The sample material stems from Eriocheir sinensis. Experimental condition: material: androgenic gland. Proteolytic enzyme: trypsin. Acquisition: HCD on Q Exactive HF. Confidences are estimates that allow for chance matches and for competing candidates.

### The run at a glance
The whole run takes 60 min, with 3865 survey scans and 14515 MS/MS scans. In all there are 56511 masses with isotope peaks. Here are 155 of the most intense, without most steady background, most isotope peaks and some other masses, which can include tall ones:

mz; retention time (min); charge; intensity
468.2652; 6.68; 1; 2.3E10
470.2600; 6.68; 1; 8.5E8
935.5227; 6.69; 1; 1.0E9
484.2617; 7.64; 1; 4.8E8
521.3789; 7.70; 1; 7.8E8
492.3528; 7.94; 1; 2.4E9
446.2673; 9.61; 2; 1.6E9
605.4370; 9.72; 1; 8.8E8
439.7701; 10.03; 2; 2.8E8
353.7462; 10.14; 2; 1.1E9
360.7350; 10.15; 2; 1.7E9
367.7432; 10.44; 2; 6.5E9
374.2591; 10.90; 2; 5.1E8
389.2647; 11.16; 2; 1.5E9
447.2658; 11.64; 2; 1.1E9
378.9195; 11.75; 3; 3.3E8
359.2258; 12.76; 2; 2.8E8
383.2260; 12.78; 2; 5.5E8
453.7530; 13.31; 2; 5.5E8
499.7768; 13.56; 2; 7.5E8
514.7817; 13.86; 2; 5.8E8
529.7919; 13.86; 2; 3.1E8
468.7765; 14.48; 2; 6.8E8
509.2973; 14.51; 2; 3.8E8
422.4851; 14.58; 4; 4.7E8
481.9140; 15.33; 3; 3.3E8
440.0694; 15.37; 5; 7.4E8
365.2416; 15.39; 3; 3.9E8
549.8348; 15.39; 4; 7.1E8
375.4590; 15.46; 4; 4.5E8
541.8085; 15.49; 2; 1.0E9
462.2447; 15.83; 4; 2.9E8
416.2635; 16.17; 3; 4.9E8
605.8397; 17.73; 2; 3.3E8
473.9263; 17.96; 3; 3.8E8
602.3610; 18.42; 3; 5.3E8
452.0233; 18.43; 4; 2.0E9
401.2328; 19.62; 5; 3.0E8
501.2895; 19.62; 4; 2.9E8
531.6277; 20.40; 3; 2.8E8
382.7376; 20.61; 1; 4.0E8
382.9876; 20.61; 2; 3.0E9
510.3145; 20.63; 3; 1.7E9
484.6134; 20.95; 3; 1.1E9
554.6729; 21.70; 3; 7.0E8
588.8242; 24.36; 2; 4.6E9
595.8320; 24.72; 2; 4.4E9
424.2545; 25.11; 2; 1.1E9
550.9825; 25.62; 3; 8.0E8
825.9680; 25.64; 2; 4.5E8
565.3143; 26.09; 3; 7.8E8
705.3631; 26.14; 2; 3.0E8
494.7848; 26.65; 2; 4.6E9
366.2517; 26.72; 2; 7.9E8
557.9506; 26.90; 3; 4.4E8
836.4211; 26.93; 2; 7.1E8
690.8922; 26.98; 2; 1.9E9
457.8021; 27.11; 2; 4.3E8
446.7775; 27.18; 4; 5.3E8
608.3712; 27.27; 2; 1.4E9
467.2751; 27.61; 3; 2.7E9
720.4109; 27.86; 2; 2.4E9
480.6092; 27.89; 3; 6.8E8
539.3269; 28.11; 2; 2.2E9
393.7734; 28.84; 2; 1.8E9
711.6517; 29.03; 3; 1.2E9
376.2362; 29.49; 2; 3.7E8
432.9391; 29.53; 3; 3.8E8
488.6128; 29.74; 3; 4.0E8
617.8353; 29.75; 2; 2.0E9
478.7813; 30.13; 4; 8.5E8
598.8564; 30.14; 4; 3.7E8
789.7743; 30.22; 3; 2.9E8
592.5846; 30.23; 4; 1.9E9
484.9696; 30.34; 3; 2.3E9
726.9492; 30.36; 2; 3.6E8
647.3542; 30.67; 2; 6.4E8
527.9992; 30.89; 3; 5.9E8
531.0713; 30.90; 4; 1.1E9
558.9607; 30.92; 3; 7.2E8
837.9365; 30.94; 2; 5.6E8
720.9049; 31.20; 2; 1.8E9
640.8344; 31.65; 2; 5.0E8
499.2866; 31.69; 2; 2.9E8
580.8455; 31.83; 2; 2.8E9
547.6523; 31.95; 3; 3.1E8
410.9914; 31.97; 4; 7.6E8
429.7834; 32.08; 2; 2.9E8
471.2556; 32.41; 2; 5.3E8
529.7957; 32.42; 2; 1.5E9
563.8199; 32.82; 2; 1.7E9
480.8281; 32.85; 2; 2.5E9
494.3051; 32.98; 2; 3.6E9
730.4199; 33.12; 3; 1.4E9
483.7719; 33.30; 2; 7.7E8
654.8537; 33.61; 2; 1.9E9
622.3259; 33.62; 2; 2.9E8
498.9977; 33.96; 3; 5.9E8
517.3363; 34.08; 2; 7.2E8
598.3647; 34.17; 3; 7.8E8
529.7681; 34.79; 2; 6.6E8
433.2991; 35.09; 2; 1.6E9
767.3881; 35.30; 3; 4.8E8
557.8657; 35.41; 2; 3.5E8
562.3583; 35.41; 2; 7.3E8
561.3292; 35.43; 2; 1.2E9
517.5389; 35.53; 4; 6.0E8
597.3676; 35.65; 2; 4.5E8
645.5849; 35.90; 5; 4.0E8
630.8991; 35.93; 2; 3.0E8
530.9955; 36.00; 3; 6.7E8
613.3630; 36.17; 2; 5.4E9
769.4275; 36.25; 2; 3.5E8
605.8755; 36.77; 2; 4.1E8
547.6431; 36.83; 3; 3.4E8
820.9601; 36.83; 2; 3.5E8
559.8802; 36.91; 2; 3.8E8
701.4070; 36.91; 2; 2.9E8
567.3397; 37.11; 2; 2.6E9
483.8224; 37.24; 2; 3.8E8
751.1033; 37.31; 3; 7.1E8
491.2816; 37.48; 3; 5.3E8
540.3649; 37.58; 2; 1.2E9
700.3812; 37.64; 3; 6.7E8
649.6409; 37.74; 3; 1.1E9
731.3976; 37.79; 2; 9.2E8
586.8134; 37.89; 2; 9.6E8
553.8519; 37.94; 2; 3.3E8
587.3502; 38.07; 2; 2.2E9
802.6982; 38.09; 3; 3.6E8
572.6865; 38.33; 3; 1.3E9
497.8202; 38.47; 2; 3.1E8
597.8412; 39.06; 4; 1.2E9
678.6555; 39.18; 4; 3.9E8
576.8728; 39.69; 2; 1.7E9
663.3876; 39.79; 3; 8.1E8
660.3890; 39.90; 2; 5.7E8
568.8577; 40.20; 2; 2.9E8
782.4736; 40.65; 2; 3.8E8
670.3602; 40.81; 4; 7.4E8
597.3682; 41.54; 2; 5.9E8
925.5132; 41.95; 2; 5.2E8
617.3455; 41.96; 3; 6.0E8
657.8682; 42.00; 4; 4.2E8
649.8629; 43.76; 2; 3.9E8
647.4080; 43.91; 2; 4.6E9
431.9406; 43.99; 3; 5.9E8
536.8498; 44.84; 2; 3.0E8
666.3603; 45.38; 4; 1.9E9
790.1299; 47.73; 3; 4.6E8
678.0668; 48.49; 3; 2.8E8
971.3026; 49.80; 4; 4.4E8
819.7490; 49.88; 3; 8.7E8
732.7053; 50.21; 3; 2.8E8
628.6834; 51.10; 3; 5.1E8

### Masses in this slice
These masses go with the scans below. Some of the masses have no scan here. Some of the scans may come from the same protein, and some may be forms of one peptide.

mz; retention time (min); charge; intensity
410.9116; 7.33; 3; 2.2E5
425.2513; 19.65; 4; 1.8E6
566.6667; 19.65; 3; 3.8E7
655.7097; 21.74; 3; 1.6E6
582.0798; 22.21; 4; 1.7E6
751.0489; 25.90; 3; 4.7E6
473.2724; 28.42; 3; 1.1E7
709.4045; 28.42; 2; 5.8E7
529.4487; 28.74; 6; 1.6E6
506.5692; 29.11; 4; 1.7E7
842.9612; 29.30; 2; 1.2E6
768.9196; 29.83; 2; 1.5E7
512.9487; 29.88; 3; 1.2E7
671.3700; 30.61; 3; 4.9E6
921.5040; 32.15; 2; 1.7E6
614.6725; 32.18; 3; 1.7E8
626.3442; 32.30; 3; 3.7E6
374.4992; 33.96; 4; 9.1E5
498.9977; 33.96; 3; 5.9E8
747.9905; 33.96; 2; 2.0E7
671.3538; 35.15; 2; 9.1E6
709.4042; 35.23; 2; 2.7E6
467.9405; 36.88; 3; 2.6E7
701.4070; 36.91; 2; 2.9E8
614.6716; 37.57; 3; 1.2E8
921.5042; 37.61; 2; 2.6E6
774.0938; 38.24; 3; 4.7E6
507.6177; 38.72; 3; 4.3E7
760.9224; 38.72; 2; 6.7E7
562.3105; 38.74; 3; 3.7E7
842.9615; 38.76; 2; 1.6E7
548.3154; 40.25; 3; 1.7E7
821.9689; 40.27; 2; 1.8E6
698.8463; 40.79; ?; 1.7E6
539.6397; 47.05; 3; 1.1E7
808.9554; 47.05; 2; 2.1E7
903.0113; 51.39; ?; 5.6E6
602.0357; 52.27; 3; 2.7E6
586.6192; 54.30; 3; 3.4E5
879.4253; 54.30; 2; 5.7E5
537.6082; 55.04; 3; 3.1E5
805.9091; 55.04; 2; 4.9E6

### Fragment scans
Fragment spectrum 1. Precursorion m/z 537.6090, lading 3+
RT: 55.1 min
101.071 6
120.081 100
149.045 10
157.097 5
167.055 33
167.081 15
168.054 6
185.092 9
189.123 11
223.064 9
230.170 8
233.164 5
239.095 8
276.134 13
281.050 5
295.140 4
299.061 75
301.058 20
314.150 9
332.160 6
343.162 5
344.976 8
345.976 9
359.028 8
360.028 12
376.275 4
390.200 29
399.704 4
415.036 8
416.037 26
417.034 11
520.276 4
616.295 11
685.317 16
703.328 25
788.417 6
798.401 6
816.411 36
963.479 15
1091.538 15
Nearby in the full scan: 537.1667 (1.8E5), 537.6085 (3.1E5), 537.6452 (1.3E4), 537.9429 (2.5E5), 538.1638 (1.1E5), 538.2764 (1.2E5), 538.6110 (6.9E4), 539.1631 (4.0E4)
Assigned peaks: [(101.07, "imm Q"), (120.08, "imm F"), (157.10, "internal PS-CO"), (167.08, "internal PS-H2O"), (185.09, "internal PS"), (189.12, "y2"), (230.17, "whole tag"), (276.13, "internal FQ"), (314.15, "internal PSF-H2O"), (332.16, "internal PSF"), (390.20, "b1"), (520.28, "y5"), (616.30, "b3"), (685.32, "b4-H2O"), (703.33, "b4"), (788.42, "a5"), (798.40, "b5-H2O"), (816.41, "b5"), (963.48, "b6"), (1091.54, "b7")]
Top candidate: [TMT6plex]-C[Carbamidomethyl]PESLFQPSFLG - very high
Protein: Skeletal muscle actin 1 (ActSK1, A0A0B5J9E4, Eriocheir sinensis)

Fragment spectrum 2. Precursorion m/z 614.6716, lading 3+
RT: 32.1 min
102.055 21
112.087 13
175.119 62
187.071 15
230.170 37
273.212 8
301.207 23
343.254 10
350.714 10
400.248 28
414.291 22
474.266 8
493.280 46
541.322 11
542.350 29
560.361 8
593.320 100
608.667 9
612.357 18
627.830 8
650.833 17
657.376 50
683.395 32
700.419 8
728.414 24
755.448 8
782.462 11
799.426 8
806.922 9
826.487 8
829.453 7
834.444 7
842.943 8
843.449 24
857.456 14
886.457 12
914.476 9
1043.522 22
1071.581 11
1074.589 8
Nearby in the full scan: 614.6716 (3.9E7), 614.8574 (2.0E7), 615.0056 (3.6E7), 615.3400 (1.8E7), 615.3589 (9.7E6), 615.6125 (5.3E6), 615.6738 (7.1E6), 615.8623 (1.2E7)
Assigned peaks: [(102.06, "imm E"), (112.09, "imm R-NH3"), (175.12, "y1"), (187.07, "internal N[Deamidated]A"), (230.17, "whole tag"), (273.21, "a1"), (301.21, "b1"), (350.71, "y6^2"), (400.25, "y7^2"), (414.29, "b2"), (493.28, "y9^2"), (541.32, "y4-NH3"), (542.35, "b3"), (593.32, "y11^2"), (608.67, "precursor-H2O^3"), (612.36, "y5-NH3"), (650.83, "y12^2"), (657.38, "b4"), (683.40, "y6-NH3"), (700.42, "y6"), (728.41, "b5"), (782.46, "y7-NH3"), (834.44, "b14^2"), (857.46, "b6"), (914.48, "b7"), (1043.52, "b8")]
Top candidate: [TMT6plex]-ALQN[Deamidated]AEGEVAALNRR - very high
Protein: Tropomyosin (A4URH3, Eriocheir sinensis)

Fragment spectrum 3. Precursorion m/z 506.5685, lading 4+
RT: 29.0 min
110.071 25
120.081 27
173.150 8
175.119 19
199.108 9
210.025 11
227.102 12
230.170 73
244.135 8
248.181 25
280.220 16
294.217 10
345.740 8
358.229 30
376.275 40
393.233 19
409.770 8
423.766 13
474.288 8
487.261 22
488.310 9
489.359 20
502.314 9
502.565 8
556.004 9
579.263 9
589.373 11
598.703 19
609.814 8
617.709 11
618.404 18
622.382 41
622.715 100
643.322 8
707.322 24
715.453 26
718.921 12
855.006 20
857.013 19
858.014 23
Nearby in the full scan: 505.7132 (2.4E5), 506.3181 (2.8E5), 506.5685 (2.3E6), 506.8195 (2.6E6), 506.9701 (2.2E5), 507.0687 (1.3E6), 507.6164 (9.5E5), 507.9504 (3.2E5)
Assigned peaks: [(230.17, "whole tag"), (294.22, "b1^2"), (376.28, "y1"), (423.77, "b3^2"), (502.31, "precursor-NH3^4"), (502.57, "precursor-NH3^4 iso1"), (589.37, "y6^2"), (618.40, "y3"), (718.92, "y8^2")]
Top candidate: [TMT6plex]-K[TMT6plex]MQAMK[TMT6plex]LEK[TMT6plex] - low
Protein: Tropomyosin (A4URH3, Eriocheir sinensis), if the peptide is right

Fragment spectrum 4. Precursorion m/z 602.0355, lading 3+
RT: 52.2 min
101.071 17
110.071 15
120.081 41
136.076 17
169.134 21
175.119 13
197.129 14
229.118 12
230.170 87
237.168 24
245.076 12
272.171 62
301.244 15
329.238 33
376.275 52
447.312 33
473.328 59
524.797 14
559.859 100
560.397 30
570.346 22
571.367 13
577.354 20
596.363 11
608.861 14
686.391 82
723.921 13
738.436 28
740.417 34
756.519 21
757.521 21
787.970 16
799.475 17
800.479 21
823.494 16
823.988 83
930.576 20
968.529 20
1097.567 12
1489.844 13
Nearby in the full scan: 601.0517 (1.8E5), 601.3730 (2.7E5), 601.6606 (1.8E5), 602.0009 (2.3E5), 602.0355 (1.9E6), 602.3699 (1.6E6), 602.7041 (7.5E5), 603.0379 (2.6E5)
Assigned peaks: none
Top candidate: unidentified

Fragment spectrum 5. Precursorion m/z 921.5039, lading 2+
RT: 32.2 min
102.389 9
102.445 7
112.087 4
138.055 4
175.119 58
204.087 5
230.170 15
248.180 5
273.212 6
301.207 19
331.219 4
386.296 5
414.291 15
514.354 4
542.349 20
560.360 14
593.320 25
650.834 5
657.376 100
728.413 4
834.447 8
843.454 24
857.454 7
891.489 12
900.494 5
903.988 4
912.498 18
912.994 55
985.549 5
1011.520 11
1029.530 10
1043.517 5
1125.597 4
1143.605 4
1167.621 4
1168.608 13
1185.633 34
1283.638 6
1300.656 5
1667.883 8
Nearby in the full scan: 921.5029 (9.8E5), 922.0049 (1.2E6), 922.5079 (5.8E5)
The same neutral mass as scan 2, in a different charge state and at about the same time. Recurring here: scan 2's b4, b5, b6, b8, b14^2, y1, y11^2 and y12^2.
Assigned peaks: [(112.09, "imm R-NH3"), (175.12, "y1"), (230.17, "whole tag"), (273.21, "a1"), (301.21, "b1"), (331.22, "y2"), (386.30, "a2"), (414.29, "b2"), (514.35, "a3"), (542.35, "b3"), (593.32, "y11^2"), (650.83, "y12^2"), (657.38, "b4"), (728.41, "b5"), (834.45, "b14^2"), (857.45, "b6"), (912.50, "precursor-H2O^2"), (912.99, "precursor-NH3^2"), (985.55, "y9"), (1043.52, "b8"), (1167.62, "y11-H2O"), (1168.61, "y11-NH3"), (1185.63, "y11"), (1283.64, "y12-NH3"), (1300.66, "y12"), (1667.88, "b14")]
Top candidate: [TMT6plex]-ALQN[Deamidated]AEGEVAALNRR - very high
Protein: Tropomyosin (A4URH3, Eriocheir sinensis)

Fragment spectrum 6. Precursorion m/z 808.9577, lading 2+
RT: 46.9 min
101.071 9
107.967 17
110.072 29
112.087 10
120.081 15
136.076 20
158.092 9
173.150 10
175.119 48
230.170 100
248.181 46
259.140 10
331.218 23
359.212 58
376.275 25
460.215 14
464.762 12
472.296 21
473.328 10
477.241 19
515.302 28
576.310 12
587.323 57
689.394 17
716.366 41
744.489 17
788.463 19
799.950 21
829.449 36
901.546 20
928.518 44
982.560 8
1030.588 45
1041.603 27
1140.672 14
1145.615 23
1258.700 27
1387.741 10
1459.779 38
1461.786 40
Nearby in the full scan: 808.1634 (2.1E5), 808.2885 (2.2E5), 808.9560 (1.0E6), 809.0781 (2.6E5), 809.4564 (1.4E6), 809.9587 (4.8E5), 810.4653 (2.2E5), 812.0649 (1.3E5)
Assigned peaks: [(112.09, "imm R-NH3"), (158.09, "y1-NH3"), (175.12, "y1"), (230.17, "whole tag"), (259.14, "y2-NH3"), (331.22, "a1"), (359.21, "b1"), (460.22, "y5-NH3"), (472.30, "b2"), (477.24, "y5"), (576.31, "y6"), (587.32, "b3"), (689.39, "y7"), (716.37, "b4"), (788.46, "y8"), (799.95, "precursor-H2O^2"), (829.45, "b5"), (901.55, "y9"), (928.52, "b6"), (1030.59, "y10"), (1041.60, "b7"), (1140.67, "b8"), (1145.62, "y11"), (1258.70, "y12")]
Top candidate: [TMT6plex]-EIDEIVLVGGSTR - very high
Protein: Heat shock protein 70 (HSP70, A0AAF0Z394, Eriocheir sinensis)

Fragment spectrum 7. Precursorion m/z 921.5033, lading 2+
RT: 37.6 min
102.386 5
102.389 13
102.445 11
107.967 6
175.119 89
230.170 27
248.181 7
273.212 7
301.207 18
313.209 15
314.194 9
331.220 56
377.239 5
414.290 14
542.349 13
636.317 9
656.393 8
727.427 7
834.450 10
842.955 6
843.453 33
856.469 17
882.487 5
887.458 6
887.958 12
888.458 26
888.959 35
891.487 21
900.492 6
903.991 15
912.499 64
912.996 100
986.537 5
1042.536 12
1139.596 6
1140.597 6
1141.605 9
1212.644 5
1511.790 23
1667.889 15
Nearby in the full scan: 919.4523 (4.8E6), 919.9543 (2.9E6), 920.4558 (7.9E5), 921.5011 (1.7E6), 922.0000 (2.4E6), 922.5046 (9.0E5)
Same neutral mass as scan 2, at another charge, but 6 min later. A modification may sit on another residue here, which would move the fragments between the two sites. Shared peaks include scan 2's b1, b2, b3, b14^2 and y1.
Assigned peaks: [(175.12, "y1"), (230.17, "whole tag"), (273.21, "a1"), (301.21, "b1"), (313.21, "y2-H2O"), (314.19, "y2-NH3"), (331.22, "y2"), (414.29, "b2"), (542.35, "b3"), (656.39, "b4"), (727.43, "b5"), (834.45, "b14^2"), (856.47, "b6"), (912.50, "precursor-H2O^2"), (913.00, "precursor-NH3^2"), (986.54, "y9"), (1042.54, "b8"), (1141.61, "b9"), (1212.64, "b10"), (1511.79, "b13"), (1667.89, "b14")]
Top candidate: [TMT6plex]-ALQNAEGEVAALN[Deamidated]RR - very high
Protein: Tropomyosin (A4URH3, Eriocheir sinensis)

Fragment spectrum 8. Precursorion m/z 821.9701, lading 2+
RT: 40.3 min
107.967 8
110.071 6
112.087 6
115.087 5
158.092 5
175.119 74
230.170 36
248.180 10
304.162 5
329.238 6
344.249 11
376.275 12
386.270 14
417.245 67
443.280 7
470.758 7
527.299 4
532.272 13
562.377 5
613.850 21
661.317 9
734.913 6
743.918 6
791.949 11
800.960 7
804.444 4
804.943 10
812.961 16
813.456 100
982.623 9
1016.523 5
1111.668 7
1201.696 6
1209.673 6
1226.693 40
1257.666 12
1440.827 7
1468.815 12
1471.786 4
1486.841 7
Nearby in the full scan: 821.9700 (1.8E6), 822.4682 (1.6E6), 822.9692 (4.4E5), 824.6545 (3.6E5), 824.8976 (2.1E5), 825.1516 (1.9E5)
Assigned peaks: [(112.09, "imm R-NH3"), (158.09, "y1-NH3"), (175.12, "y1"), (230.17, "whole tag"), (304.16, "y2"), (386.27, "b1"), (417.25, "y3"), (532.27, "y4"), (613.85, "b8^2"), (661.32, "y5"), (734.91, "b10^2"), (812.96, "precursor-H2O^2"), (813.46, "precursor-NH3^2"), (982.62, "b6"), (1016.52, "y8"), (1111.67, "b7"), (1209.67, "b8-NH3"), (1226.69, "b8"), (1257.67, "y10"), (1440.83, "a10"), (1468.82, "b10")]
Top candidate: [TMT6plex]-RIQLLEEDLER - very high
Protein: Tropomyosin (A4URH3, Eriocheir sinensis)

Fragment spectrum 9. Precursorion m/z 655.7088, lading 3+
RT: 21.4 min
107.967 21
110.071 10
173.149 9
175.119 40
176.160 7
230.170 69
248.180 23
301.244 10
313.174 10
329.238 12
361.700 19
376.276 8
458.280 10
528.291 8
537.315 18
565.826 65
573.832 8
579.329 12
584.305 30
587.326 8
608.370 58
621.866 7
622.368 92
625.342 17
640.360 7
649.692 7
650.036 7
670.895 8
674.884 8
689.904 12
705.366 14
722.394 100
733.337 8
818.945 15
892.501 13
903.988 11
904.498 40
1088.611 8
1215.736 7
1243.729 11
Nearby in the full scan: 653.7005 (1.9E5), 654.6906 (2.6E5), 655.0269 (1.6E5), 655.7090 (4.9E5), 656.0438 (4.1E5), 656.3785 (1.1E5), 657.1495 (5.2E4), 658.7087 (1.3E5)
Assigned peaks: [(175.12, "y1"), (230.17, "whole tag"), (301.24, "a1"), (313.17, "y5^2"), (329.24, "b1"), (361.70, "y6^2"), (458.28, "b2"), (528.29, "y4"), (537.32, "b5^2"), (565.83, "b6^2"), (587.33, "b3"), (622.37, "b7^2"), (625.34, "y5"), (650.04, "precursor-NH3^3"), (670.90, "b8^2"), (689.90, "y10^2"), (705.37, "y6-NH3"), (722.39, "y6"), (818.95, "y12^2"), (892.50, "y8"), (1215.74, "a7"), (1243.73, "b7")]
Top candidate: [TMT6plex]-VEEK[TMT6plex]EGIPPPQQR - very high
Protein: Ubiquitin-like protein NEDD8 (NEDD8, A0A3T0JLT4, Eriocheir sinensis)

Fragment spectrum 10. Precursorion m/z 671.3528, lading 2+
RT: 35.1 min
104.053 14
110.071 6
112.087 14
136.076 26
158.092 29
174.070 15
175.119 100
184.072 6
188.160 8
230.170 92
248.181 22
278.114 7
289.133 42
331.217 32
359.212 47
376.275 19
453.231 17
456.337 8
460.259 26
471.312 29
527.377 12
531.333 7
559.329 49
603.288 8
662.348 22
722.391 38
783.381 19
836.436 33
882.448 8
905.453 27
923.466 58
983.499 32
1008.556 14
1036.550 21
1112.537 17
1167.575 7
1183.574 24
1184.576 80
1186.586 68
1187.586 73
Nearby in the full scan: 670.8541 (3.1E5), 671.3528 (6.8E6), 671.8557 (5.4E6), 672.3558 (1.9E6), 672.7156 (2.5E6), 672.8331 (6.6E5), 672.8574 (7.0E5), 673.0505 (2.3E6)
Assigned peaks: [(104.05, "imm M"), (112.09, "imm R-NH3"), (136.08, "imm Y"), (158.09, "y1-NH3"), (175.12, "y1"), (230.17, "whole tag"), (278.11, "internal YN"), (289.13, "y2-NH3"), (331.22, "a1"), (359.21, "b1"), (460.26, "b2"), (531.33, "a3"), (559.33, "b3"), (603.29, "y5-NH3"), (662.35, "precursor-H2O^2"), (722.39, "b4"), (783.38, "y6"), (836.44, "b5"), (882.45, "y7"), (905.45, "b6-H2O"), (923.47, "b6"), (983.50, "y8"), (1008.56, "a7"), (1036.55, "b7")]
Top candidate: [TMT6plex]-ETVYNSIMR - very high
Protein: Skeletal muscle actin 1 (ActSK1, A0A0B5J9E4, Eriocheir sinensis)

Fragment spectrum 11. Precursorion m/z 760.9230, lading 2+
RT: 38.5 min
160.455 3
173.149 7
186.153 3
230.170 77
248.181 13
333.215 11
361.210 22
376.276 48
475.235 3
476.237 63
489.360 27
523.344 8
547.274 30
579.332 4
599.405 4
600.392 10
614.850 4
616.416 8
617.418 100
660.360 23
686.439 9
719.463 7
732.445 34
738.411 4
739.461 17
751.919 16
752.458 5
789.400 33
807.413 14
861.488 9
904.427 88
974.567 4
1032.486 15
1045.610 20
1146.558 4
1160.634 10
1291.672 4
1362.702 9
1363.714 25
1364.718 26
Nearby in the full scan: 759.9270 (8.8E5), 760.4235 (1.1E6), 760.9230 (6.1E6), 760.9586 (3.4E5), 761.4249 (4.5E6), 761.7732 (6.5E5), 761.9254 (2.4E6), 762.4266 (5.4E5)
Assigned peaks: [(230.17, "whole tag"), (333.22, "a1"), (361.21, "b1"), (376.28, "y1"), (476.24, "b2"), (489.36, "y2"), (547.27, "b3"), (599.41, "y3-H2O"), (600.39, "y3-NH3"), (617.42, "y3"), (660.36, "b4"), (732.45, "y4"), (751.92, "precursor-H2O^2"), (789.40, "b5"), (861.49, "y5"), (904.43, "b6"), (974.57, "y6"), (1032.49, "b7"), (1045.61, "y7"), (1160.63, "y8")]
Top candidate: [TMT6plex]-MDALEN[Deamidated]QLK[TMT6plex] - very high
Protein: Tropomyosin (A4URH3, Eriocheir sinensis)

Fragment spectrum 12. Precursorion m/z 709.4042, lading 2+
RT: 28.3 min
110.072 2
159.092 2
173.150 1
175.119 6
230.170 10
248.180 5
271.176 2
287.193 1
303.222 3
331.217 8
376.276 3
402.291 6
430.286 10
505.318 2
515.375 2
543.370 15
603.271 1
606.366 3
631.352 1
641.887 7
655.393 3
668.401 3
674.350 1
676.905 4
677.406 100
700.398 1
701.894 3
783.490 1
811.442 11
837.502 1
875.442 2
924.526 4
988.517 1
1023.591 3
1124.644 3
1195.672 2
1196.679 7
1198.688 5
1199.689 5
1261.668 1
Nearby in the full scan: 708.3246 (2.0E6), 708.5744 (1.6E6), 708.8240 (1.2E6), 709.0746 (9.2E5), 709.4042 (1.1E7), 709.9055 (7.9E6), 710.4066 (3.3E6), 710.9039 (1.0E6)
Assigned peaks: [(175.12, "y1"), (230.17, "whole tag"), (271.18, "y2-NH3"), (303.22, "a1"), (331.22, "b1"), (402.29, "a2"), (430.29, "b2"), (515.38, "a3"), (543.37, "b3"), (631.35, "y5"), (677.41, "precursor-CH4SO^2"), (700.40, "precursor-H2O^2"), (811.44, "y7-CH4SO"), (837.50, "b6-CH4SO"), (875.44, "y7"), (924.53, "y8-CH4SO"), (988.52, "y8"), (1023.59, "y9-CH4SO")]
Top candidate: [TMT6plex]-TVLPM[Oxidation]NTQIR - very high
Protein: Cytochrome c oxidase subunit 2 (COX2, Q53E77, Eriocheir sinensis)

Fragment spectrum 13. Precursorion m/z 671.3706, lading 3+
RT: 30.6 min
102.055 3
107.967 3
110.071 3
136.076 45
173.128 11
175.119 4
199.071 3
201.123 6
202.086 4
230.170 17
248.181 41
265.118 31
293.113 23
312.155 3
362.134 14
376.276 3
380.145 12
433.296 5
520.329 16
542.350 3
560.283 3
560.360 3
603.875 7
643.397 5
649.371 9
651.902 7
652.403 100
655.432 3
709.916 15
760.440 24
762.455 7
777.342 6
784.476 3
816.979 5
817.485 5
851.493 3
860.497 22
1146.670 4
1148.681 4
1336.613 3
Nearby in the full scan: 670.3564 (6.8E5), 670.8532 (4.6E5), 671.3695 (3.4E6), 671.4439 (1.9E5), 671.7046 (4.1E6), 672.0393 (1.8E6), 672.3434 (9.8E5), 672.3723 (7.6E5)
Assigned peaks: [(102.06, "imm E"), (136.08, "imm Y"), (173.13, "internal SL-CO"), (201.12, "internal SL"), (230.17, "whole tag"), (265.12, "a2"), (293.11, "b2"), (362.13, "b3-H2O"), (376.28, "y1"), (380.15, "b3"), (433.30, "y2"), (520.33, "y3"), (542.35, "internal PSK[TMT6plex]"), (560.36, "y6^2"), (603.88, "y7^2"), (643.40, "y8-H2O^2"), (649.37, "y4"), (652.40, "y8^2"), (655.43, "internal PSK[TMT6plex]L"), (709.92, "y9^2"), (760.44, "y10^2"), (762.46, "y5"), (784.48, "internal PSK[TMT6plex]LE"), (816.98, "y11^2"), (817.49, "y11^2 iso1"), (851.49, "y12-H2O^2"), (860.50, "y12^2")]
Top candidate: YESLTDPSK[TMT6plex]LESGK[TMT6plex] - very high
Protein: Heat shock protein 83 (I6LKT2, Eriocheir sinensis)

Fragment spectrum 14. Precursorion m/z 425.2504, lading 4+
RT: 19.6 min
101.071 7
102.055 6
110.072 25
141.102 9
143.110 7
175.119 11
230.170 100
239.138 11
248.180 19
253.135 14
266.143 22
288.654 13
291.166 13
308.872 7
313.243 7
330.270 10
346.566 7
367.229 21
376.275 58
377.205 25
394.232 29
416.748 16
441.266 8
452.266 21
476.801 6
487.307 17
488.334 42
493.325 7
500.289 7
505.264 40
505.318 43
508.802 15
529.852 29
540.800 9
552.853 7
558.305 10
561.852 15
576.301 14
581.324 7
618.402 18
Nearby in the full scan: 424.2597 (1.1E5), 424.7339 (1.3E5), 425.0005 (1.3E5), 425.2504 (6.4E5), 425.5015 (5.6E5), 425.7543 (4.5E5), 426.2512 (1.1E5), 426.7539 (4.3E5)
Assigned peaks: [(101.07, "imm Q"), (102.06, "imm E"), (230.17, "whole tag"), (376.28, "y1"), (377.21, "b1"), (441.27, "y7^3"), (487.31, "y2-H2O"), (488.33, "y4^2"), (505.26, "b2"), (505.32, "y2"), (529.85, "y5-CH4SO^2"), (540.80, "b5^2"), (561.85, "y5^2"), (576.30, "b3"), (618.40, "y3")]
Top candidate: [TMT6plex]-M[Oxidation]QAM[Oxidation]K[TMT6plex]LEK[TMT6plex] - very high
Protein: Tropomyosin (A4URH3, Eriocheir sinensis)

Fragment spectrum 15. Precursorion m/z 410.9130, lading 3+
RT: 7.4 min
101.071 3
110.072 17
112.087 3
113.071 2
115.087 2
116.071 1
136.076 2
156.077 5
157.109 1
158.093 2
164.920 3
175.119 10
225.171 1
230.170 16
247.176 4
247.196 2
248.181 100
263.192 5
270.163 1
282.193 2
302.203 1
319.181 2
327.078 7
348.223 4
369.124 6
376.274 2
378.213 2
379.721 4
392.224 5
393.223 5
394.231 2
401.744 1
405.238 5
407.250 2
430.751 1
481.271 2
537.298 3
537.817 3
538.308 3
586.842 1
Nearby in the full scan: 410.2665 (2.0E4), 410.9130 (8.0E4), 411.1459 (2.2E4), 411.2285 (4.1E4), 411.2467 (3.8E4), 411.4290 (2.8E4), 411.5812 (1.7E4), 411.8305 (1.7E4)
Assigned peaks: [(110.07, "imm H"), (112.09, "imm R-NH3"), (136.08, "imm Y"), (157.11, "y1-H2O"), (158.09, "y1-NH3"), (175.12, "y1"), (230.17, "whole tag"), (348.22, "y3^2"), (405.24, "precursor-NH3^3"), (407.25, "b3"), (481.27, "y5^2"), (537.82, "y6^2")]
Top candidate: RIHEYK[TMT6plex]R - high
Protein: Glycogen phosphorylase, muscle form (PYGM, P00489, Oryctolagus cuniculus), a common contaminant

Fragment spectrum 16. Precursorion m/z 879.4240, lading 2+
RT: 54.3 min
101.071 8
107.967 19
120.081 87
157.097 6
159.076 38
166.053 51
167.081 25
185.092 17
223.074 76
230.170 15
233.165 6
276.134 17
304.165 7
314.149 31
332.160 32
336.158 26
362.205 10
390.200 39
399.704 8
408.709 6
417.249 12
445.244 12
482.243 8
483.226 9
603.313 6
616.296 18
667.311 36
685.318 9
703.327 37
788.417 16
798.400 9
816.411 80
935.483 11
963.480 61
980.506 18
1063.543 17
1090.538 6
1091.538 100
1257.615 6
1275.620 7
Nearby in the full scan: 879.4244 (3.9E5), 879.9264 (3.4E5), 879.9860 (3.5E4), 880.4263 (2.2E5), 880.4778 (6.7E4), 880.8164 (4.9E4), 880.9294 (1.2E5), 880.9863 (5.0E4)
Against scan 1, the neutral mass is about 147.03 Da heavier. Recurring here: that scan's b1, b3, b4, b5, b6 and b7. Shifted by that mass: that scan's y2 to 336.16 (y3 here), y5 to 667.31 (y6 here).
Assigned peaks: [(101.07, "imm Q"), (120.08, "imm F"), (157.10, "internal PS-CO"), (159.08, "y2-CH4SO"), (166.05, "y1"), (167.08, "internal PS-H2O"), (185.09, "internal PS"), (223.07, "y2"), (230.17, "whole tag"), (276.13, "internal FQ"), (314.15, "internal PSF-H2O"), (332.16, "internal PSF"), (336.16, "y3"), (362.21, "a1"), (390.20, "b1"), (445.24, "internal PSFL"), (483.23, "y4"), (603.31, "y6-CH4SO"), (616.30, "b3"), (667.31, "y6"), (685.32, "b4-H2O"), (703.33, "b4"), (788.42, "a5"), (798.40, "b5-H2O"), (816.41, "b5"), (935.48, "a6"), (963.48, "b6"), (1063.54, "a7"), (1091.54, "b7"), (1257.62, "b9-H2O"), (1275.62, "b9")]
Top candidate: [TMT6plex]-C[Carbamidomethyl]PESLFQPSFLGM[Oxidation] - very high
Protein: Skeletal muscle actin 1 (ActSK1, A0A0B5J9E4, Eriocheir sinensis)

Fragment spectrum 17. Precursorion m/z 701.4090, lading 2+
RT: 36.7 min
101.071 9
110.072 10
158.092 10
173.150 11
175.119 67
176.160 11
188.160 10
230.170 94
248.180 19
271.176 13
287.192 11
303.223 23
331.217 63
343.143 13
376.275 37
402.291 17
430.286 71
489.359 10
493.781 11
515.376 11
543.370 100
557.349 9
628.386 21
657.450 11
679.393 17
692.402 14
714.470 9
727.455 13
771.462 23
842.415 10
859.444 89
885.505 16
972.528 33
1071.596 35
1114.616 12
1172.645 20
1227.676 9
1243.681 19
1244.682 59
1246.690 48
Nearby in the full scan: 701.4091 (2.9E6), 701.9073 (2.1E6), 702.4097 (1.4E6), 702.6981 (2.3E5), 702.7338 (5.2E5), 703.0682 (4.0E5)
Relative to scan 12, the neutral mass is about 15.99 Da lighter. The peaks in common include that scan's b1, b2, b3 and y1. Shifted by that mass: scan 12's y7 to 859.44, y8 to 972.53.
Assigned peaks: [(101.07, "imm Q"), (158.09, "y1-NH3"), (175.12, "y1"), (230.17, "whole tag"), (271.18, "y2-NH3"), (303.22, "a1"), (331.22, "b1"), (343.14, "internal PMN"), (402.29, "a2"), (430.29, "b2"), (515.38, "a3"), (543.37, "b3"), (692.40, "precursor-H2O^2"), (771.46, "b5"), (842.42, "y7-NH3"), (859.44, "y7"), (885.51, "b6"), (972.53, "y8"), (1071.60, "y9"), (1114.62, "b8")]
Top candidate: [TMT6plex]-TVLPMNTQIR - very high
Protein: Cytochrome c oxidase subunit 2 (COX2, Q53E77, Eriocheir sinensis)

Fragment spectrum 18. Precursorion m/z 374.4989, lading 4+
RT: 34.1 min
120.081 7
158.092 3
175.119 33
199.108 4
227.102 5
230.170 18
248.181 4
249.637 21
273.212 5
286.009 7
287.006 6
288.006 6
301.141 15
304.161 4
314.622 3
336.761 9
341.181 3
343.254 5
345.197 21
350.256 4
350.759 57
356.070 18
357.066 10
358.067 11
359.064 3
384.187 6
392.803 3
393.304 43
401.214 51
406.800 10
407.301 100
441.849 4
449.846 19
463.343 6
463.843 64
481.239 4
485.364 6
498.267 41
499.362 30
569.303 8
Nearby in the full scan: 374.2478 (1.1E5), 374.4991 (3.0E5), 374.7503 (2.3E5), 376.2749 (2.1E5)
Assigned peaks: [(158.09, "y1-NH3"), (175.12, "y1"), (199.11, "internal PE-CO"), (227.10, "internal PE"), (230.17, "whole tag"), (249.64, "y4^2"), (304.16, "y2"), (343.25, "b1"), (350.76, "b2^2"), (384.19, "y3-NH3"), (401.21, "y3"), (407.30, "b3^2"), (463.84, "b4^2"), (481.24, "y4-NH3"), (498.27, "y4"), (499.36, "b5^2"), (569.30, "y5")]
Top candidate: [TMT6plex]-IK[TMT6plex]IIAPPER - very high
Protein: Skeletal muscle actin 1 (ActSK1, A0A0B5J9E4, Eriocheir sinensis)

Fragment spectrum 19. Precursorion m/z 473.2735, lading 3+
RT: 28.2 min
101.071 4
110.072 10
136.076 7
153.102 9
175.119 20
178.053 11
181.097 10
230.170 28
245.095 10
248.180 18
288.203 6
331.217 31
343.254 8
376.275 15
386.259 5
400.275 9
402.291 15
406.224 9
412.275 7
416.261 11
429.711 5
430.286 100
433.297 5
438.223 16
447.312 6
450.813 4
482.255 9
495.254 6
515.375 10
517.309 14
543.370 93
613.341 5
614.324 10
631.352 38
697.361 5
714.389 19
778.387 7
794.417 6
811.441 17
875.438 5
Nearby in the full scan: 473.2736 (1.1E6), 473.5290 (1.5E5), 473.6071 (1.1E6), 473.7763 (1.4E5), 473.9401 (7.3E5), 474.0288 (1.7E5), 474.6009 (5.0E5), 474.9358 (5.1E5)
Same neutral mass as scan 12, in a different charge state and at about the same time. The peaks in common include that scan's b1, b2, b3, y1, y5 and y7.
Assigned peaks: [(101.07, "imm Q"), (175.12, "y1"), (230.17, "whole tag"), (245.10, "internal PM[Oxidation]"), (288.20, "y2"), (331.22, "b1"), (402.29, "a2"), (406.22, "y7-CH4SO^2"), (412.28, "b2-H2O"), (416.26, "y3"), (429.71, "y7-NH3^2"), (430.29, "b2"), (438.22, "y7^2"), (515.38, "a3"), (517.31, "y4"), (543.37, "b3"), (613.34, "y5-H2O"), (614.32, "y5-NH3"), (631.35, "y5"), (714.39, "y6-CH4SO"), (778.39, "y6"), (811.44, "y7-CH4SO"), (875.44, "y7")]
Top candidate: [TMT6plex]-TVLPM[Oxidation]NTQIR - very high
Protein: Cytochrome c oxidase subunit 2 (COX2, Q53E77, Eriocheir sinensis)

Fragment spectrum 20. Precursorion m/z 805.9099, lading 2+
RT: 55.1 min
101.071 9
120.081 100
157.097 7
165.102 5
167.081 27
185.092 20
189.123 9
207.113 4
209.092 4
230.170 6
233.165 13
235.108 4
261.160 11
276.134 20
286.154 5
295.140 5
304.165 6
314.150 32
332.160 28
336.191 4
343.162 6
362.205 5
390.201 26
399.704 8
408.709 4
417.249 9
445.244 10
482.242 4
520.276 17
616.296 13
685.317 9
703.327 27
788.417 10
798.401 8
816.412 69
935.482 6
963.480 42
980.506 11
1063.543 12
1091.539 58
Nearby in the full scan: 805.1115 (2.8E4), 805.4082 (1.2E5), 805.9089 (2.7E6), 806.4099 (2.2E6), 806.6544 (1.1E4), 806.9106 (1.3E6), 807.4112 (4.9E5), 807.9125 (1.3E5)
Same neutral mass as scan 1, at another charge and at about the same time. The peaks in common include scan 1's b1, b3, b4, b5, b6, b7, y2 and y5.
Assigned peaks: [(101.07, "imm Q"), (120.08, "imm F"), (157.10, "internal PS-CO"), (167.08, "internal PS-H2O"), (185.09, "internal PS"), (189.12, "y2"), (207.11, "internal SF-CO"), (230.17, "whole tag"), (233.17, "internal LF-CO"), (235.11, "internal SF"), (261.16, "internal LF"), (276.13, "internal FQ"), (314.15, "internal PSF-H2O"), (332.16, "internal PSF"), (336.19, "y3"), (362.21, "a1"), (390.20, "b1"), (445.24, "internal PSFL"), (520.28, "y5"), (616.30, "b3"), (685.32, "b4-H2O"), (703.33, "b4"), (788.42, "a5"), (798.40, "b5-H2O"), (816.41, "b5"), (935.48, "a6"), (963.48, "b6"), (1063.54, "a7"), (1091.54, "b7")]
Top candidate: [TMT6plex]-C[Carbamidomethyl]PESLFQPSFLG - very high
Protein: Skeletal muscle actin 1 (ActSK1, A0A0B5J9E4, Eriocheir sinensis)

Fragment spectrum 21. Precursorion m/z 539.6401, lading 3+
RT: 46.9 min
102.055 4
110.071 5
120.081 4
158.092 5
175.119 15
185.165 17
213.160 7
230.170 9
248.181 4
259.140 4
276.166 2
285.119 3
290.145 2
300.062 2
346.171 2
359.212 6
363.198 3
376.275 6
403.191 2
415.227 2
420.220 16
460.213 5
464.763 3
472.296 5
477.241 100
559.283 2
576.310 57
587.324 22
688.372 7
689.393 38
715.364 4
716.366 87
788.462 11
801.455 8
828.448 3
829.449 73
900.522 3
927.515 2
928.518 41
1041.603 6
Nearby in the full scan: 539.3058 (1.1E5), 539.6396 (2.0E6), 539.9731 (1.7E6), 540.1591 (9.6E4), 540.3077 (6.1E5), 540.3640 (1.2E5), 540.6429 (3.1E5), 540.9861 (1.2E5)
Same neutral mass as scan 6, at another charge and at about the same time. Shared peaks include that scan's b5, b6, b7, y1, y5, y6, y7 and y8.
Assigned peaks: [(102.06, "imm E"), (158.09, "y1-NH3"), (175.12, "y1"), (185.17, "internal IV-CO"), (213.16, "internal IV"), (230.17, "whole tag"), (259.14, "y2-NH3"), (276.17, "y2"), (346.17, "y3-NH3"), (359.21, "b1"), (363.20, "y3"), (403.19, "y4-NH3"), (420.22, "y4"), (460.21, "y5-NH3"), (472.30, "b2"), (477.24, "y5"), (559.28, "y6-NH3"), (576.31, "y6"), (587.32, "b3"), (688.37, "a4"), (689.39, "y7"), (716.37, "b4"), (788.46, "y8"), (801.46, "a5"), (829.45, "b5"), (900.52, "a6"), (928.52, "b6"), (1041.60, "b7")]
Top candidate: [TMT6plex]-EIDEIVLVGGSTR - very high
Protein: Heat shock protein 70 (HSP70, A0AAF0Z394, Eriocheir sinensis)

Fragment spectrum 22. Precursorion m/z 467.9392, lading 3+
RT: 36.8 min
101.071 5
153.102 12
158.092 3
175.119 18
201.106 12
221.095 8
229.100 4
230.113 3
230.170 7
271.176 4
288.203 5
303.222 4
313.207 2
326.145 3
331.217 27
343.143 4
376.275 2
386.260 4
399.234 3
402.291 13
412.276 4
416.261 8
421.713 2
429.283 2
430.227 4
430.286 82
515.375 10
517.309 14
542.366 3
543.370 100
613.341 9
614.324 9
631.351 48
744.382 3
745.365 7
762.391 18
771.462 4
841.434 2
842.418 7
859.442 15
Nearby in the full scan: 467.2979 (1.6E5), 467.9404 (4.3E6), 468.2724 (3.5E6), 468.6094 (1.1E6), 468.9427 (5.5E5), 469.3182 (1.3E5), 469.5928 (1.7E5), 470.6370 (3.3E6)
The same neutral mass as scan 17, in a different charge state and at about the same time. Shared peaks include that scan's b1, b2, b3, b5, y1 and y7.
Assigned peaks: [(101.07, "imm Q"), (158.09, "y1-NH3"), (175.12, "y1"), (201.11, "internal PM-CO"), (229.10, "internal PM"), (230.11, "internal TQ"), (230.17, "whole tag"), (271.18, "y2-NH3"), (288.20, "y2"), (303.22, "a1"), (331.22, "b1"), (343.14, "internal PMN"), (399.23, "y3-NH3"), (402.29, "a2"), (412.28, "b2-H2O"), (416.26, "y3"), (421.71, "y7-NH3^2"), (430.23, "y7^2"), (430.29, "b2"), (515.38, "a3"), (517.31, "y4"), (543.37, "b3"), (613.34, "y5-H2O"), (614.32, "y5-NH3"), (631.35, "y5"), (744.38, "y6-H2O"), (745.37, "y6-NH3"), (762.39, "y6"), (771.46, "b5"), (841.43, "y7-H2O"), (842.42, "y7-NH3"), (859.44, "y7")]
Top candidate: [TMT6plex]-TVLPMNTQIR - very high
Protein: Cytochrome c oxidase subunit 2 (COX2, Q53E77, Eriocheir sinensis)

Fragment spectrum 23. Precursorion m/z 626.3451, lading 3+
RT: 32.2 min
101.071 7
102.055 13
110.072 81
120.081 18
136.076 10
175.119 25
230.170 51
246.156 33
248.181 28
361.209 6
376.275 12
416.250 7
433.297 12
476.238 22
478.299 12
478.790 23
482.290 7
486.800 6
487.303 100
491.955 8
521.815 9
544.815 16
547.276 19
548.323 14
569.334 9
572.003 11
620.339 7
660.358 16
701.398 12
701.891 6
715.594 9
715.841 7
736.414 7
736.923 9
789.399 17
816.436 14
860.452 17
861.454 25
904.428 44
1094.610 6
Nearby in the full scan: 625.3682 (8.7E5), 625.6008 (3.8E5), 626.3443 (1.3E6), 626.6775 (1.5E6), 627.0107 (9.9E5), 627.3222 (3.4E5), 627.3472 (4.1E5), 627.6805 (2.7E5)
Compared with scan 11, this peptide measures about 356.18 Da heavier. The peaks in common include that scan's b1, b2, b3, b4, b5 and b6.
Assigned peaks: [(101.07, "imm Q"), (102.06, "imm E"), (175.12, "y1"), (230.17, "whole tag"), (246.16, "y2"), (361.21, "b1"), (476.24, "b2"), (478.30, "y6-H2O^2"), (478.79, "y6-NH3^2"), (487.30, "y6^2"), (544.82, "y7^2"), (547.28, "b3"), (620.34, "precursor-H2O^3"), (660.36, "b4"), (701.40, "y10^2"), (789.40, "b5"), (816.44, "b10^2"), (904.43, "b6")]
Top candidate: [TMT6plex]-MDALEN[Deamidated]QLK[TMT6plex]EAR - very high
Protein: Tropomyosin (A4URH3, Eriocheir sinensis)

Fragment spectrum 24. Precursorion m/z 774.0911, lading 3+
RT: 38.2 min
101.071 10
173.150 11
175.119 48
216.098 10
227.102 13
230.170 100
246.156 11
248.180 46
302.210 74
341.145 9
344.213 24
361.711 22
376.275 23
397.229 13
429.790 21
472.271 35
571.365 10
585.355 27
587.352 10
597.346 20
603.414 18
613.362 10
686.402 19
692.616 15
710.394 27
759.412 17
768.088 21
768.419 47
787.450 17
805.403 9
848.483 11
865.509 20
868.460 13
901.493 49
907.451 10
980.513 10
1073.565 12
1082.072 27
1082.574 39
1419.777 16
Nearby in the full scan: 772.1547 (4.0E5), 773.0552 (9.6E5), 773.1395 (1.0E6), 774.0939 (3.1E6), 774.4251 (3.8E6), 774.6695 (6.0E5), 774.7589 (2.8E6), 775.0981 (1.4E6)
Assigned peaks: [(101.07, "imm Q"), (175.12, "y1"), (216.10, "internal TN"), (227.10, "internal PE"), (230.17, "whole tag"), (302.21, "y3^2"), (341.15, "internal NPE"), (344.21, "b1"), (472.27, "b2"), (585.36, "b3"), (597.35, "y8^2"), (603.41, "y3"), (686.40, "b4"), (710.39, "y10^2"), (768.09, "precursor-H2O^3"), (768.42, "precursor-NH3^3"), (787.45, "b5"), (848.48, "y5-NH3"), (865.51, "y5"), (868.46, "y13^2"), (901.49, "b6"), (980.51, "y15-NH3^2"), (1419.78, "y10")]
Top candidate: [TMT6plex]-NQLTTNPENTIFDAK[TMT6plex]R - very high
Protein: Heat shock protein 70 (HSP70, A0AAF0Z394, Eriocheir sinensis)

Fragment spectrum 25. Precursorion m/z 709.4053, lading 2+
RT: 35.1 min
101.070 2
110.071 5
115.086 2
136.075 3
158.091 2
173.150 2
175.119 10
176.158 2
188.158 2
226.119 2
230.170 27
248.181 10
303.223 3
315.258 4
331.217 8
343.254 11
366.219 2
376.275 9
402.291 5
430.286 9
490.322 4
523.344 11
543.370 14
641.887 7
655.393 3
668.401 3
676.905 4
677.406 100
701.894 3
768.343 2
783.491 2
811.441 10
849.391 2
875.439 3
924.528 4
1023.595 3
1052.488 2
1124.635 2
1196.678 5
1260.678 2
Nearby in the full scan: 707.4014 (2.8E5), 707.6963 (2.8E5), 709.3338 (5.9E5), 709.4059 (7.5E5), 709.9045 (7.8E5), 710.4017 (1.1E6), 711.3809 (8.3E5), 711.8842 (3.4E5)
Same precursor as scan 12, but 7 min later. Shared peaks include scan 12's b1, b2, b3, y1 and y7.
Assigned peaks: [(101.07, "imm Q"), (158.09, "y1-NH3"), (175.12, "y1"), (230.17, "whole tag"), (303.22, "a1"), (331.22, "b1"), (402.29, "a2"), (430.29, "b2"), (543.37, "b3"), (677.41, "precursor-CH4SO^2"), (811.44, "y7-CH4SO"), (875.44, "y7"), (924.53, "y8-CH4SO"), (1023.60, "y9-CH4SO")]
Top candidate: [TMT6plex]-TVLPM[Oxidation]NTQIR - high
Protein: Cytochrome c oxidase subunit 2 (COX2, Q53E77, Eriocheir sinensis)

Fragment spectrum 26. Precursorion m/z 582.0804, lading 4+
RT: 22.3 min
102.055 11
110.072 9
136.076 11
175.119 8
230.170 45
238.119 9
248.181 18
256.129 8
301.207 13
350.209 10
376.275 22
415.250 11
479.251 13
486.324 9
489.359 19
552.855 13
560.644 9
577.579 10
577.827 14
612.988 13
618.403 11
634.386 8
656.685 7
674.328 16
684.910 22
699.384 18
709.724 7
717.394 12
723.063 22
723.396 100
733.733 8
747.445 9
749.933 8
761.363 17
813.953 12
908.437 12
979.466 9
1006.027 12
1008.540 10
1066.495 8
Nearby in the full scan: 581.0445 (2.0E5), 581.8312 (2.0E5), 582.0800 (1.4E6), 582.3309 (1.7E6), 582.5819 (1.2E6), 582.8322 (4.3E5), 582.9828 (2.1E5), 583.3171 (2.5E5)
Assigned peaks: [(102.06, "imm E"), (136.08, "imm Y"), (230.17, "whole tag"), (301.21, "b1"), (350.21, "b4^2"), (376.28, "y1"), (415.25, "b2"), (479.25, "b6^2"), (489.36, "y2"), (552.86, "y5^2"), (577.58, "precursor-H2O^4"), (577.83, "precursor-NH3^4"), (612.99, "b11^3"), (618.40, "y3"), (634.39, "y6^2"), (684.91, "y7^2"), (747.45, "y4"), (813.95, "y9^2")]
Top candidate: [TMT6plex]-ANQREETYK[TMT6plex]EQ[Deamidated]IK[TMT6plex] - very high
Protein: Tropomyosin (A4URH3, Eriocheir sinensis)

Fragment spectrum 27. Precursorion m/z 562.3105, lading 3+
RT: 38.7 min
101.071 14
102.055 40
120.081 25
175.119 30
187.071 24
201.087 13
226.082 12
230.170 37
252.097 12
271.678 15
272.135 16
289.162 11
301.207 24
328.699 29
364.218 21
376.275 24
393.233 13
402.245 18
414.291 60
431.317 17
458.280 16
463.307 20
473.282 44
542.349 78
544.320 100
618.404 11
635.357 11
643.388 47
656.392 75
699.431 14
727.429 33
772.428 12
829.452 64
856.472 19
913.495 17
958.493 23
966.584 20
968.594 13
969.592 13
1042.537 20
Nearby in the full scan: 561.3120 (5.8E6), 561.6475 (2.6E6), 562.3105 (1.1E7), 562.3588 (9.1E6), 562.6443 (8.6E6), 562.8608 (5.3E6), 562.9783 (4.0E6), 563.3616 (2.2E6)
Against scan 7, this peptide measures about 157.08 Da lighter. Recurring here: scan 7's b1, b2, b3, b4, b5, b6, b8 and y1. Moved by the same mass: scan 7's y9 to 829.45 (y8 here).
Assigned peaks: [(101.07, "imm Q"), (102.06, "imm E"), (175.12, "y1"), (187.07, "internal EG"), (201.09, "internal AE"), (230.17, "whole tag"), (272.14, "y2-NH3"), (289.16, "y2"), (301.21, "b1"), (402.25, "y3"), (414.29, "b2"), (473.28, "y4"), (542.35, "b3"), (544.32, "y5"), (643.39, "y6"), (656.39, "b4"), (699.43, "a5"), (727.43, "b5"), (772.43, "y7"), (829.45, "y8"), (856.47, "b6"), (913.50, "b7"), (958.49, "y9"), (1042.54, "b8")]
Top candidate: [TMT6plex]-ALQNAEGEVAALNR - very high
Protein: Tropomyosin (A4URH3, Eriocheir sinensis)

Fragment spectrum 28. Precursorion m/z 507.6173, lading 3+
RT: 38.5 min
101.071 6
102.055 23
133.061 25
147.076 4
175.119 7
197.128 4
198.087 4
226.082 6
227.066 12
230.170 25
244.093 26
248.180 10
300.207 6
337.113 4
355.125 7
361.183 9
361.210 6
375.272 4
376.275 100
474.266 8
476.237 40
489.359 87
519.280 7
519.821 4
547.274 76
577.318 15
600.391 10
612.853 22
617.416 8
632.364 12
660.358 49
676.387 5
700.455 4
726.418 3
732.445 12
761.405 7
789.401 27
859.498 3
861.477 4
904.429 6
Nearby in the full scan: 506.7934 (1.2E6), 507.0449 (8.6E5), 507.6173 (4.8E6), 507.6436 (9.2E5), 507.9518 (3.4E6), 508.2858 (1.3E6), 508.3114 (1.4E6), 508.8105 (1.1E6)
Same neutral mass as scan 11, at another charge and at about the same time. Shared peaks include that scan's b3, b4, b5, b6, y1, y2, y3 and y4.
Assigned peaks: [(101.07, "imm Q"), (102.06, "imm E"), (230.17, "whole tag"), (244.09, "internal N[Deamidated]Q"), (361.21, "b1"), (376.28, "y1"), (476.24, "b2"), (489.36, "y2"), (519.28, "a3"), (547.27, "b3"), (600.39, "y3-NH3"), (617.42, "y3"), (632.36, "a4"), (660.36, "b4"), (732.45, "y4"), (761.41, "a5"), (789.40, "b5"), (904.43, "b6")]
Top candidate: [TMT6plex]-MDALEN[Deamidated]QLK[TMT6plex] - very high
Protein: Tropomyosin (A4URH3, Eriocheir sinensis)

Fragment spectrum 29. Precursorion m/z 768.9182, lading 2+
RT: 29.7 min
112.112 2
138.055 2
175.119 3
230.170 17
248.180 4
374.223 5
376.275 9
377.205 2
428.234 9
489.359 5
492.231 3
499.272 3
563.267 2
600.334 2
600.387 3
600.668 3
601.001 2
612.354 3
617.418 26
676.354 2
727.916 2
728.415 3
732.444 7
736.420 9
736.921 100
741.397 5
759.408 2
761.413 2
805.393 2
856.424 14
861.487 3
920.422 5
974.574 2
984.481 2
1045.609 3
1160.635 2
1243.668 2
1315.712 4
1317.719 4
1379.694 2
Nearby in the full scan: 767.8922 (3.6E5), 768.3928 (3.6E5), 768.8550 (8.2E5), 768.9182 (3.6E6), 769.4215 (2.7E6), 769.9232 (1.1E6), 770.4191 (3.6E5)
Relative to scan 11, this peptide measures about 15.99 Da heavier. Recurring here: scan 11's y1, y2, y3, y4, y5, y6, y7 and y8. Shifted by that mass: that scan's b1 to 377.21, b2 to 492.23, b3 to 563.27, b4 to 676.35, b5 to 805.39.
Assigned peaks: [(230.17, "whole tag"), (376.28, "y1"), (377.21, "b1"), (428.23, "b2-CH4SO"), (489.36, "y2"), (492.23, "b2"), (499.27, "b3-CH4SO"), (563.27, "b3"), (600.39, "y3-NH3"), (612.35, "b4-CH4SO"), (617.42, "y3"), (676.35, "b4"), (732.44, "y4"), (736.92, "precursor-CH4SO^2"), (741.40, "b5-CH4SO"), (805.39, "b5"), (856.42, "b6-CH4SO"), (861.49, "y5"), (920.42, "b6"), (974.57, "y6"), (984.48, "b7-CH4SO"), (1045.61, "y7"), (1160.64, "y8")]
Top candidate: [TMT6plex]-M[Oxidation]DALEN[Deamidated]QLK[TMT6plex] - very high
Protein: Tropomyosin (A4URH3, Eriocheir sinensis)

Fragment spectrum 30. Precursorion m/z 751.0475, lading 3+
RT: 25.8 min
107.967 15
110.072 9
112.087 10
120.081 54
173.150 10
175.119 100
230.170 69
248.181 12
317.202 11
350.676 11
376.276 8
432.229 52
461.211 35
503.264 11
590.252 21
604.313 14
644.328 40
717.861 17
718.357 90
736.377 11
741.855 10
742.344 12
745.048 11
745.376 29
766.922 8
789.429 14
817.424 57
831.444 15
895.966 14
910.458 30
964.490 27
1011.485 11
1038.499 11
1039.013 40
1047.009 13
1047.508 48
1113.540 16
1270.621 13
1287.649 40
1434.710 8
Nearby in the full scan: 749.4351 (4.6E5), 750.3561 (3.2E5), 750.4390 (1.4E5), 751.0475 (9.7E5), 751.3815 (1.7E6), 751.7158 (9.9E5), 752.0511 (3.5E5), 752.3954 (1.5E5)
Assigned peaks: [(112.09, "imm R-NH3"), (120.08, "imm F"), (175.12, "y1"), (230.17, "whole tag"), (317.20, "b1"), (432.23, "b2"), (461.21, "y4"), (503.26, "b3"), (590.25, "y5"), (604.31, "b4"), (644.33, "y9^2"), (717.86, "y10^2"), (718.36, "b5"), (745.05, "precursor-H2O^3"), (745.38, "precursor-NH3^3"), (766.92, "b10^2"), (789.43, "a6"), (817.42, "b6"), (831.44, "b11^2"), (895.97, "b12^2"), (910.46, "y14^2"), (964.49, "b7"), (1039.01, "b15^2"), (1270.62, "y9-NH3"), (1287.65, "y9"), (1434.71, "y10")]
Top candidate: [TMT6plex]-SDATNVFPNK[TMT6plex]EEGNDR - very high
Protein: 26S proteamsome non-ATPase subunit 12 (A0A1P8VFQ2, Eriocheir sinensis)

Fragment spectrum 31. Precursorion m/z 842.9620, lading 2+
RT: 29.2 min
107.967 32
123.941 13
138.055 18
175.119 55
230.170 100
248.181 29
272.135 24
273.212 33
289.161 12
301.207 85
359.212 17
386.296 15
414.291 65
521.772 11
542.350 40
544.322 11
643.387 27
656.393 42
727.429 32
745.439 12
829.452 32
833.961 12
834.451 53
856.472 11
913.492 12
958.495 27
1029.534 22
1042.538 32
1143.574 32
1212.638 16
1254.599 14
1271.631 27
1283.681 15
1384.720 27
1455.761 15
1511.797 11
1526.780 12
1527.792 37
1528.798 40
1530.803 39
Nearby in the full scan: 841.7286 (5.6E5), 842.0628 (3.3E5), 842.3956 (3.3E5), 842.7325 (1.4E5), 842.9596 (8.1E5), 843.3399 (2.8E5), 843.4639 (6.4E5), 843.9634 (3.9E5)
The same neutral mass as scan 27, at another charge, but 9 min earlier. The peaks in common include scan 27's b7, b8, y1, y2, y5, y6, y8 and y9.
Assigned peaks: [(175.12, "y1"), (230.17, "whole tag"), (272.14, "y2-NH3"), (273.21, "a1"), (289.16, "y2"), (301.21, "b1"), (386.30, "a2"), (414.29, "b2"), (542.35, "b3"), (544.32, "y5"), (643.39, "y6"), (656.39, "b4"), (727.43, "b5"), (829.45, "y8"), (833.96, "precursor-H2O^2"), (834.45, "precursor-NH3^2"), (856.47, "b6"), (913.49, "b7"), (958.50, "y9"), (1029.53, "y10"), (1042.54, "b8"), (1143.57, "y11"), (1212.64, "b10"), (1254.60, "y12-NH3"), (1271.63, "y12"), (1283.68, "b11"), (1384.72, "y13")]
Top candidate: [TMT6plex]-ALQNAEGEVAALNR - very high
Protein: Tropomyosin (A4URH3, Eriocheir sinensis)

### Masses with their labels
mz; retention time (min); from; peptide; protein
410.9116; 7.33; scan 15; RIHEYK[TMT6plex]R; PYGM of Oryctolagus cuniculus, a contaminant
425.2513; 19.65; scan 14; [TMT6plex]-M[Oxidation]QAM[Oxidation]K[TMT6plex]LEK[TMT6plex]; Tropomyosin (A4URH3)
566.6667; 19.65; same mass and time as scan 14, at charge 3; [TMT6plex]-M[Oxidation]QAM[Oxidation]K[TMT6plex]LEK[TMT6plex]; Tropomyosin (A4URH3)
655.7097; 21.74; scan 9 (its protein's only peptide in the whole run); [TMT6plex]-VEEK[TMT6plex]EGIPPPQQR; NEDD8 (rests on one peptide)
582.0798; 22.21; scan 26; [TMT6plex]-ANQREETYK[TMT6plex]EQ[Deamidated]IK[TMT6plex]; Tropomyosin (A4URH3)
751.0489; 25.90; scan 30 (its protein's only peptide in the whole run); [TMT6plex]-SDATNVFPNK[TMT6plex]EEGNDR; 26S proteamsome non-ATPase subunit 12 (A0A1P8VFQ2) (rests on one peptide)
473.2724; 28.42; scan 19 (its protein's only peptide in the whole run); [TMT6plex]-TVLPM[Oxidation]NTQIR; COX2 (rests on one peptide)
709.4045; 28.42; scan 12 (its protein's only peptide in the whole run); [TMT6plex]-TVLPM[Oxidation]NTQIR; COX2 (rests on one peptide)
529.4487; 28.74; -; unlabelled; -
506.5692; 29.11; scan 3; [TMT6plex]-K[TMT6plex]MQAMK[TMT6plex]LEK[TMT6plex] (only a guess); Tropomyosin (A4URH3), if the peptide is right
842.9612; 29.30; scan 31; [TMT6plex]-ALQNAEGEVAALNR; Tropomyosin (A4URH3)
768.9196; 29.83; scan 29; [TMT6plex]-M[Oxidation]DALEN[Deamidated]QLK[TMT6plex]; Tropomyosin (A4URH3)
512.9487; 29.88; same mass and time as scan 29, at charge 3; [TMT6plex]-M[Oxidation]DALEN[Deamidated]QLK[TMT6plex]; Tropomyosin (A4URH3)
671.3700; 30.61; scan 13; YESLTDPSK[TMT6plex]LESGK[TMT6plex]; Heat shock protein 83 (I6LKT2)
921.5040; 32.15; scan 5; [TMT6plex]-ALQN[Deamidated]AEGEVAALNRR; Tropomyosin (A4URH3)
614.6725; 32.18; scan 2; [TMT6plex]-ALQN[Deamidated]AEGEVAALNRR; Tropomyosin (A4URH3)
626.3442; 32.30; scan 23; [TMT6plex]-MDALEN[Deamidated]QLK[TMT6plex]EAR; Tropomyosin (A4URH3)
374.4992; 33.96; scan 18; [TMT6plex]-IK[TMT6plex]IIAPPER; ActSK1
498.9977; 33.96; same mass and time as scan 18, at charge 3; [TMT6plex]-IK[TMT6plex]IIAPPER; ActSK1
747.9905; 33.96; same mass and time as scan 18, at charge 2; [TMT6plex]-IK[TMT6plex]IIAPPER; ActSK1
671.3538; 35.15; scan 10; [TMT6plex]-ETVYNSIMR; ActSK1
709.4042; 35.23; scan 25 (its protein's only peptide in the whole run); [TMT6plex]-TVLPM[Oxidation]NTQIR; COX2 (rests on one peptide)
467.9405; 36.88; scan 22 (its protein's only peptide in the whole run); [TMT6plex]-TVLPMNTQIR; COX2 (rests on one peptide)
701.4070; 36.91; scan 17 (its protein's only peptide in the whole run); [TMT6plex]-TVLPMNTQIR; COX2 (rests on one peptide)
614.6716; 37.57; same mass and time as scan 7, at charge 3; [TMT6plex]-ALQNAEGEVAALN[Deamidated]RR; Tropomyosin (A4URH3)
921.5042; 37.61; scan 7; [TMT6plex]-ALQNAEGEVAALN[Deamidated]RR; Tropomyosin (A4URH3)
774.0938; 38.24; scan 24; [TMT6plex]-NQLTTNPENTIFDAK[TMT6plex]R; HSP70
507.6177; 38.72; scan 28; [TMT6plex]-MDALEN[Deamidated]QLK[TMT6plex]; Tropomyosin (A4URH3)
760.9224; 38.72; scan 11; [TMT6plex]-MDALEN[Deamidated]QLK[TMT6plex]; Tropomyosin (A4URH3)
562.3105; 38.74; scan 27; [TMT6plex]-ALQNAEGEVAALNR; Tropomyosin (A4URH3)
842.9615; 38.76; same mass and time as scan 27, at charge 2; [TMT6plex]-ALQNAEGEVAALNR; Tropomyosin (A4URH3)
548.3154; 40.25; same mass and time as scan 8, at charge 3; [TMT6plex]-RIQLLEEDLER; Tropomyosin (A4URH3)
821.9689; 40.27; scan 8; [TMT6plex]-RIQLLEEDLER; Tropomyosin (A4URH3)
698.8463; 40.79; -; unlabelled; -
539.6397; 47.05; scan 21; [TMT6plex]-EIDEIVLVGGSTR; HSP70
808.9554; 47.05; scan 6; [TMT6plex]-EIDEIVLVGGSTR; HSP70
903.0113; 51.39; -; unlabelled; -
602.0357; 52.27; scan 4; unlabelled; -
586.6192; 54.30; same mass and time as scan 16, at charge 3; [TMT6plex]-C[Carbamidomethyl]PESLFQPSFLGM[Oxidation]; ActSK1
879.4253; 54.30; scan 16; [TMT6plex]-C[Carbamidomethyl]PESLFQPSFLGM[Oxidation]; ActSK1
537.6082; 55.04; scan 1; [TMT6plex]-C[Carbamidomethyl]PESLFQPSFLG; ActSK1
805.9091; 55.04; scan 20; [TMT6plex]-C[Carbamidomethyl]PESLFQPSFLG; ActSK1

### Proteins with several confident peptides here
- Scans 1, 10, 16, 18 and 20: 4 peptides of Skeletal muscle actin 1 (ActSK1, A0A0B5J9E4, Eriocheir sinensis). These scans cover residues 258-270, 277-285 and 328-336 of its 376 residues.
- Scans 2, 5, 7, 8, 11, 14, 23, 26, 27, 28, 29 and 31: 7 peptides of Tropomyosin (A4URH3, Eriocheir sinensis). These scans cover residues 8-15, 77-101, 141-152 and 214-226 of its 284 residues. Scan 3 may belong here too.
- Scans 6, 21 and 24: 2 peptides of Heat shock protein 70 (HSP70, A0AAF0Z394, Eriocheir sinensis). These scans cover residues 82-97 and 354-366 of its 654 residues.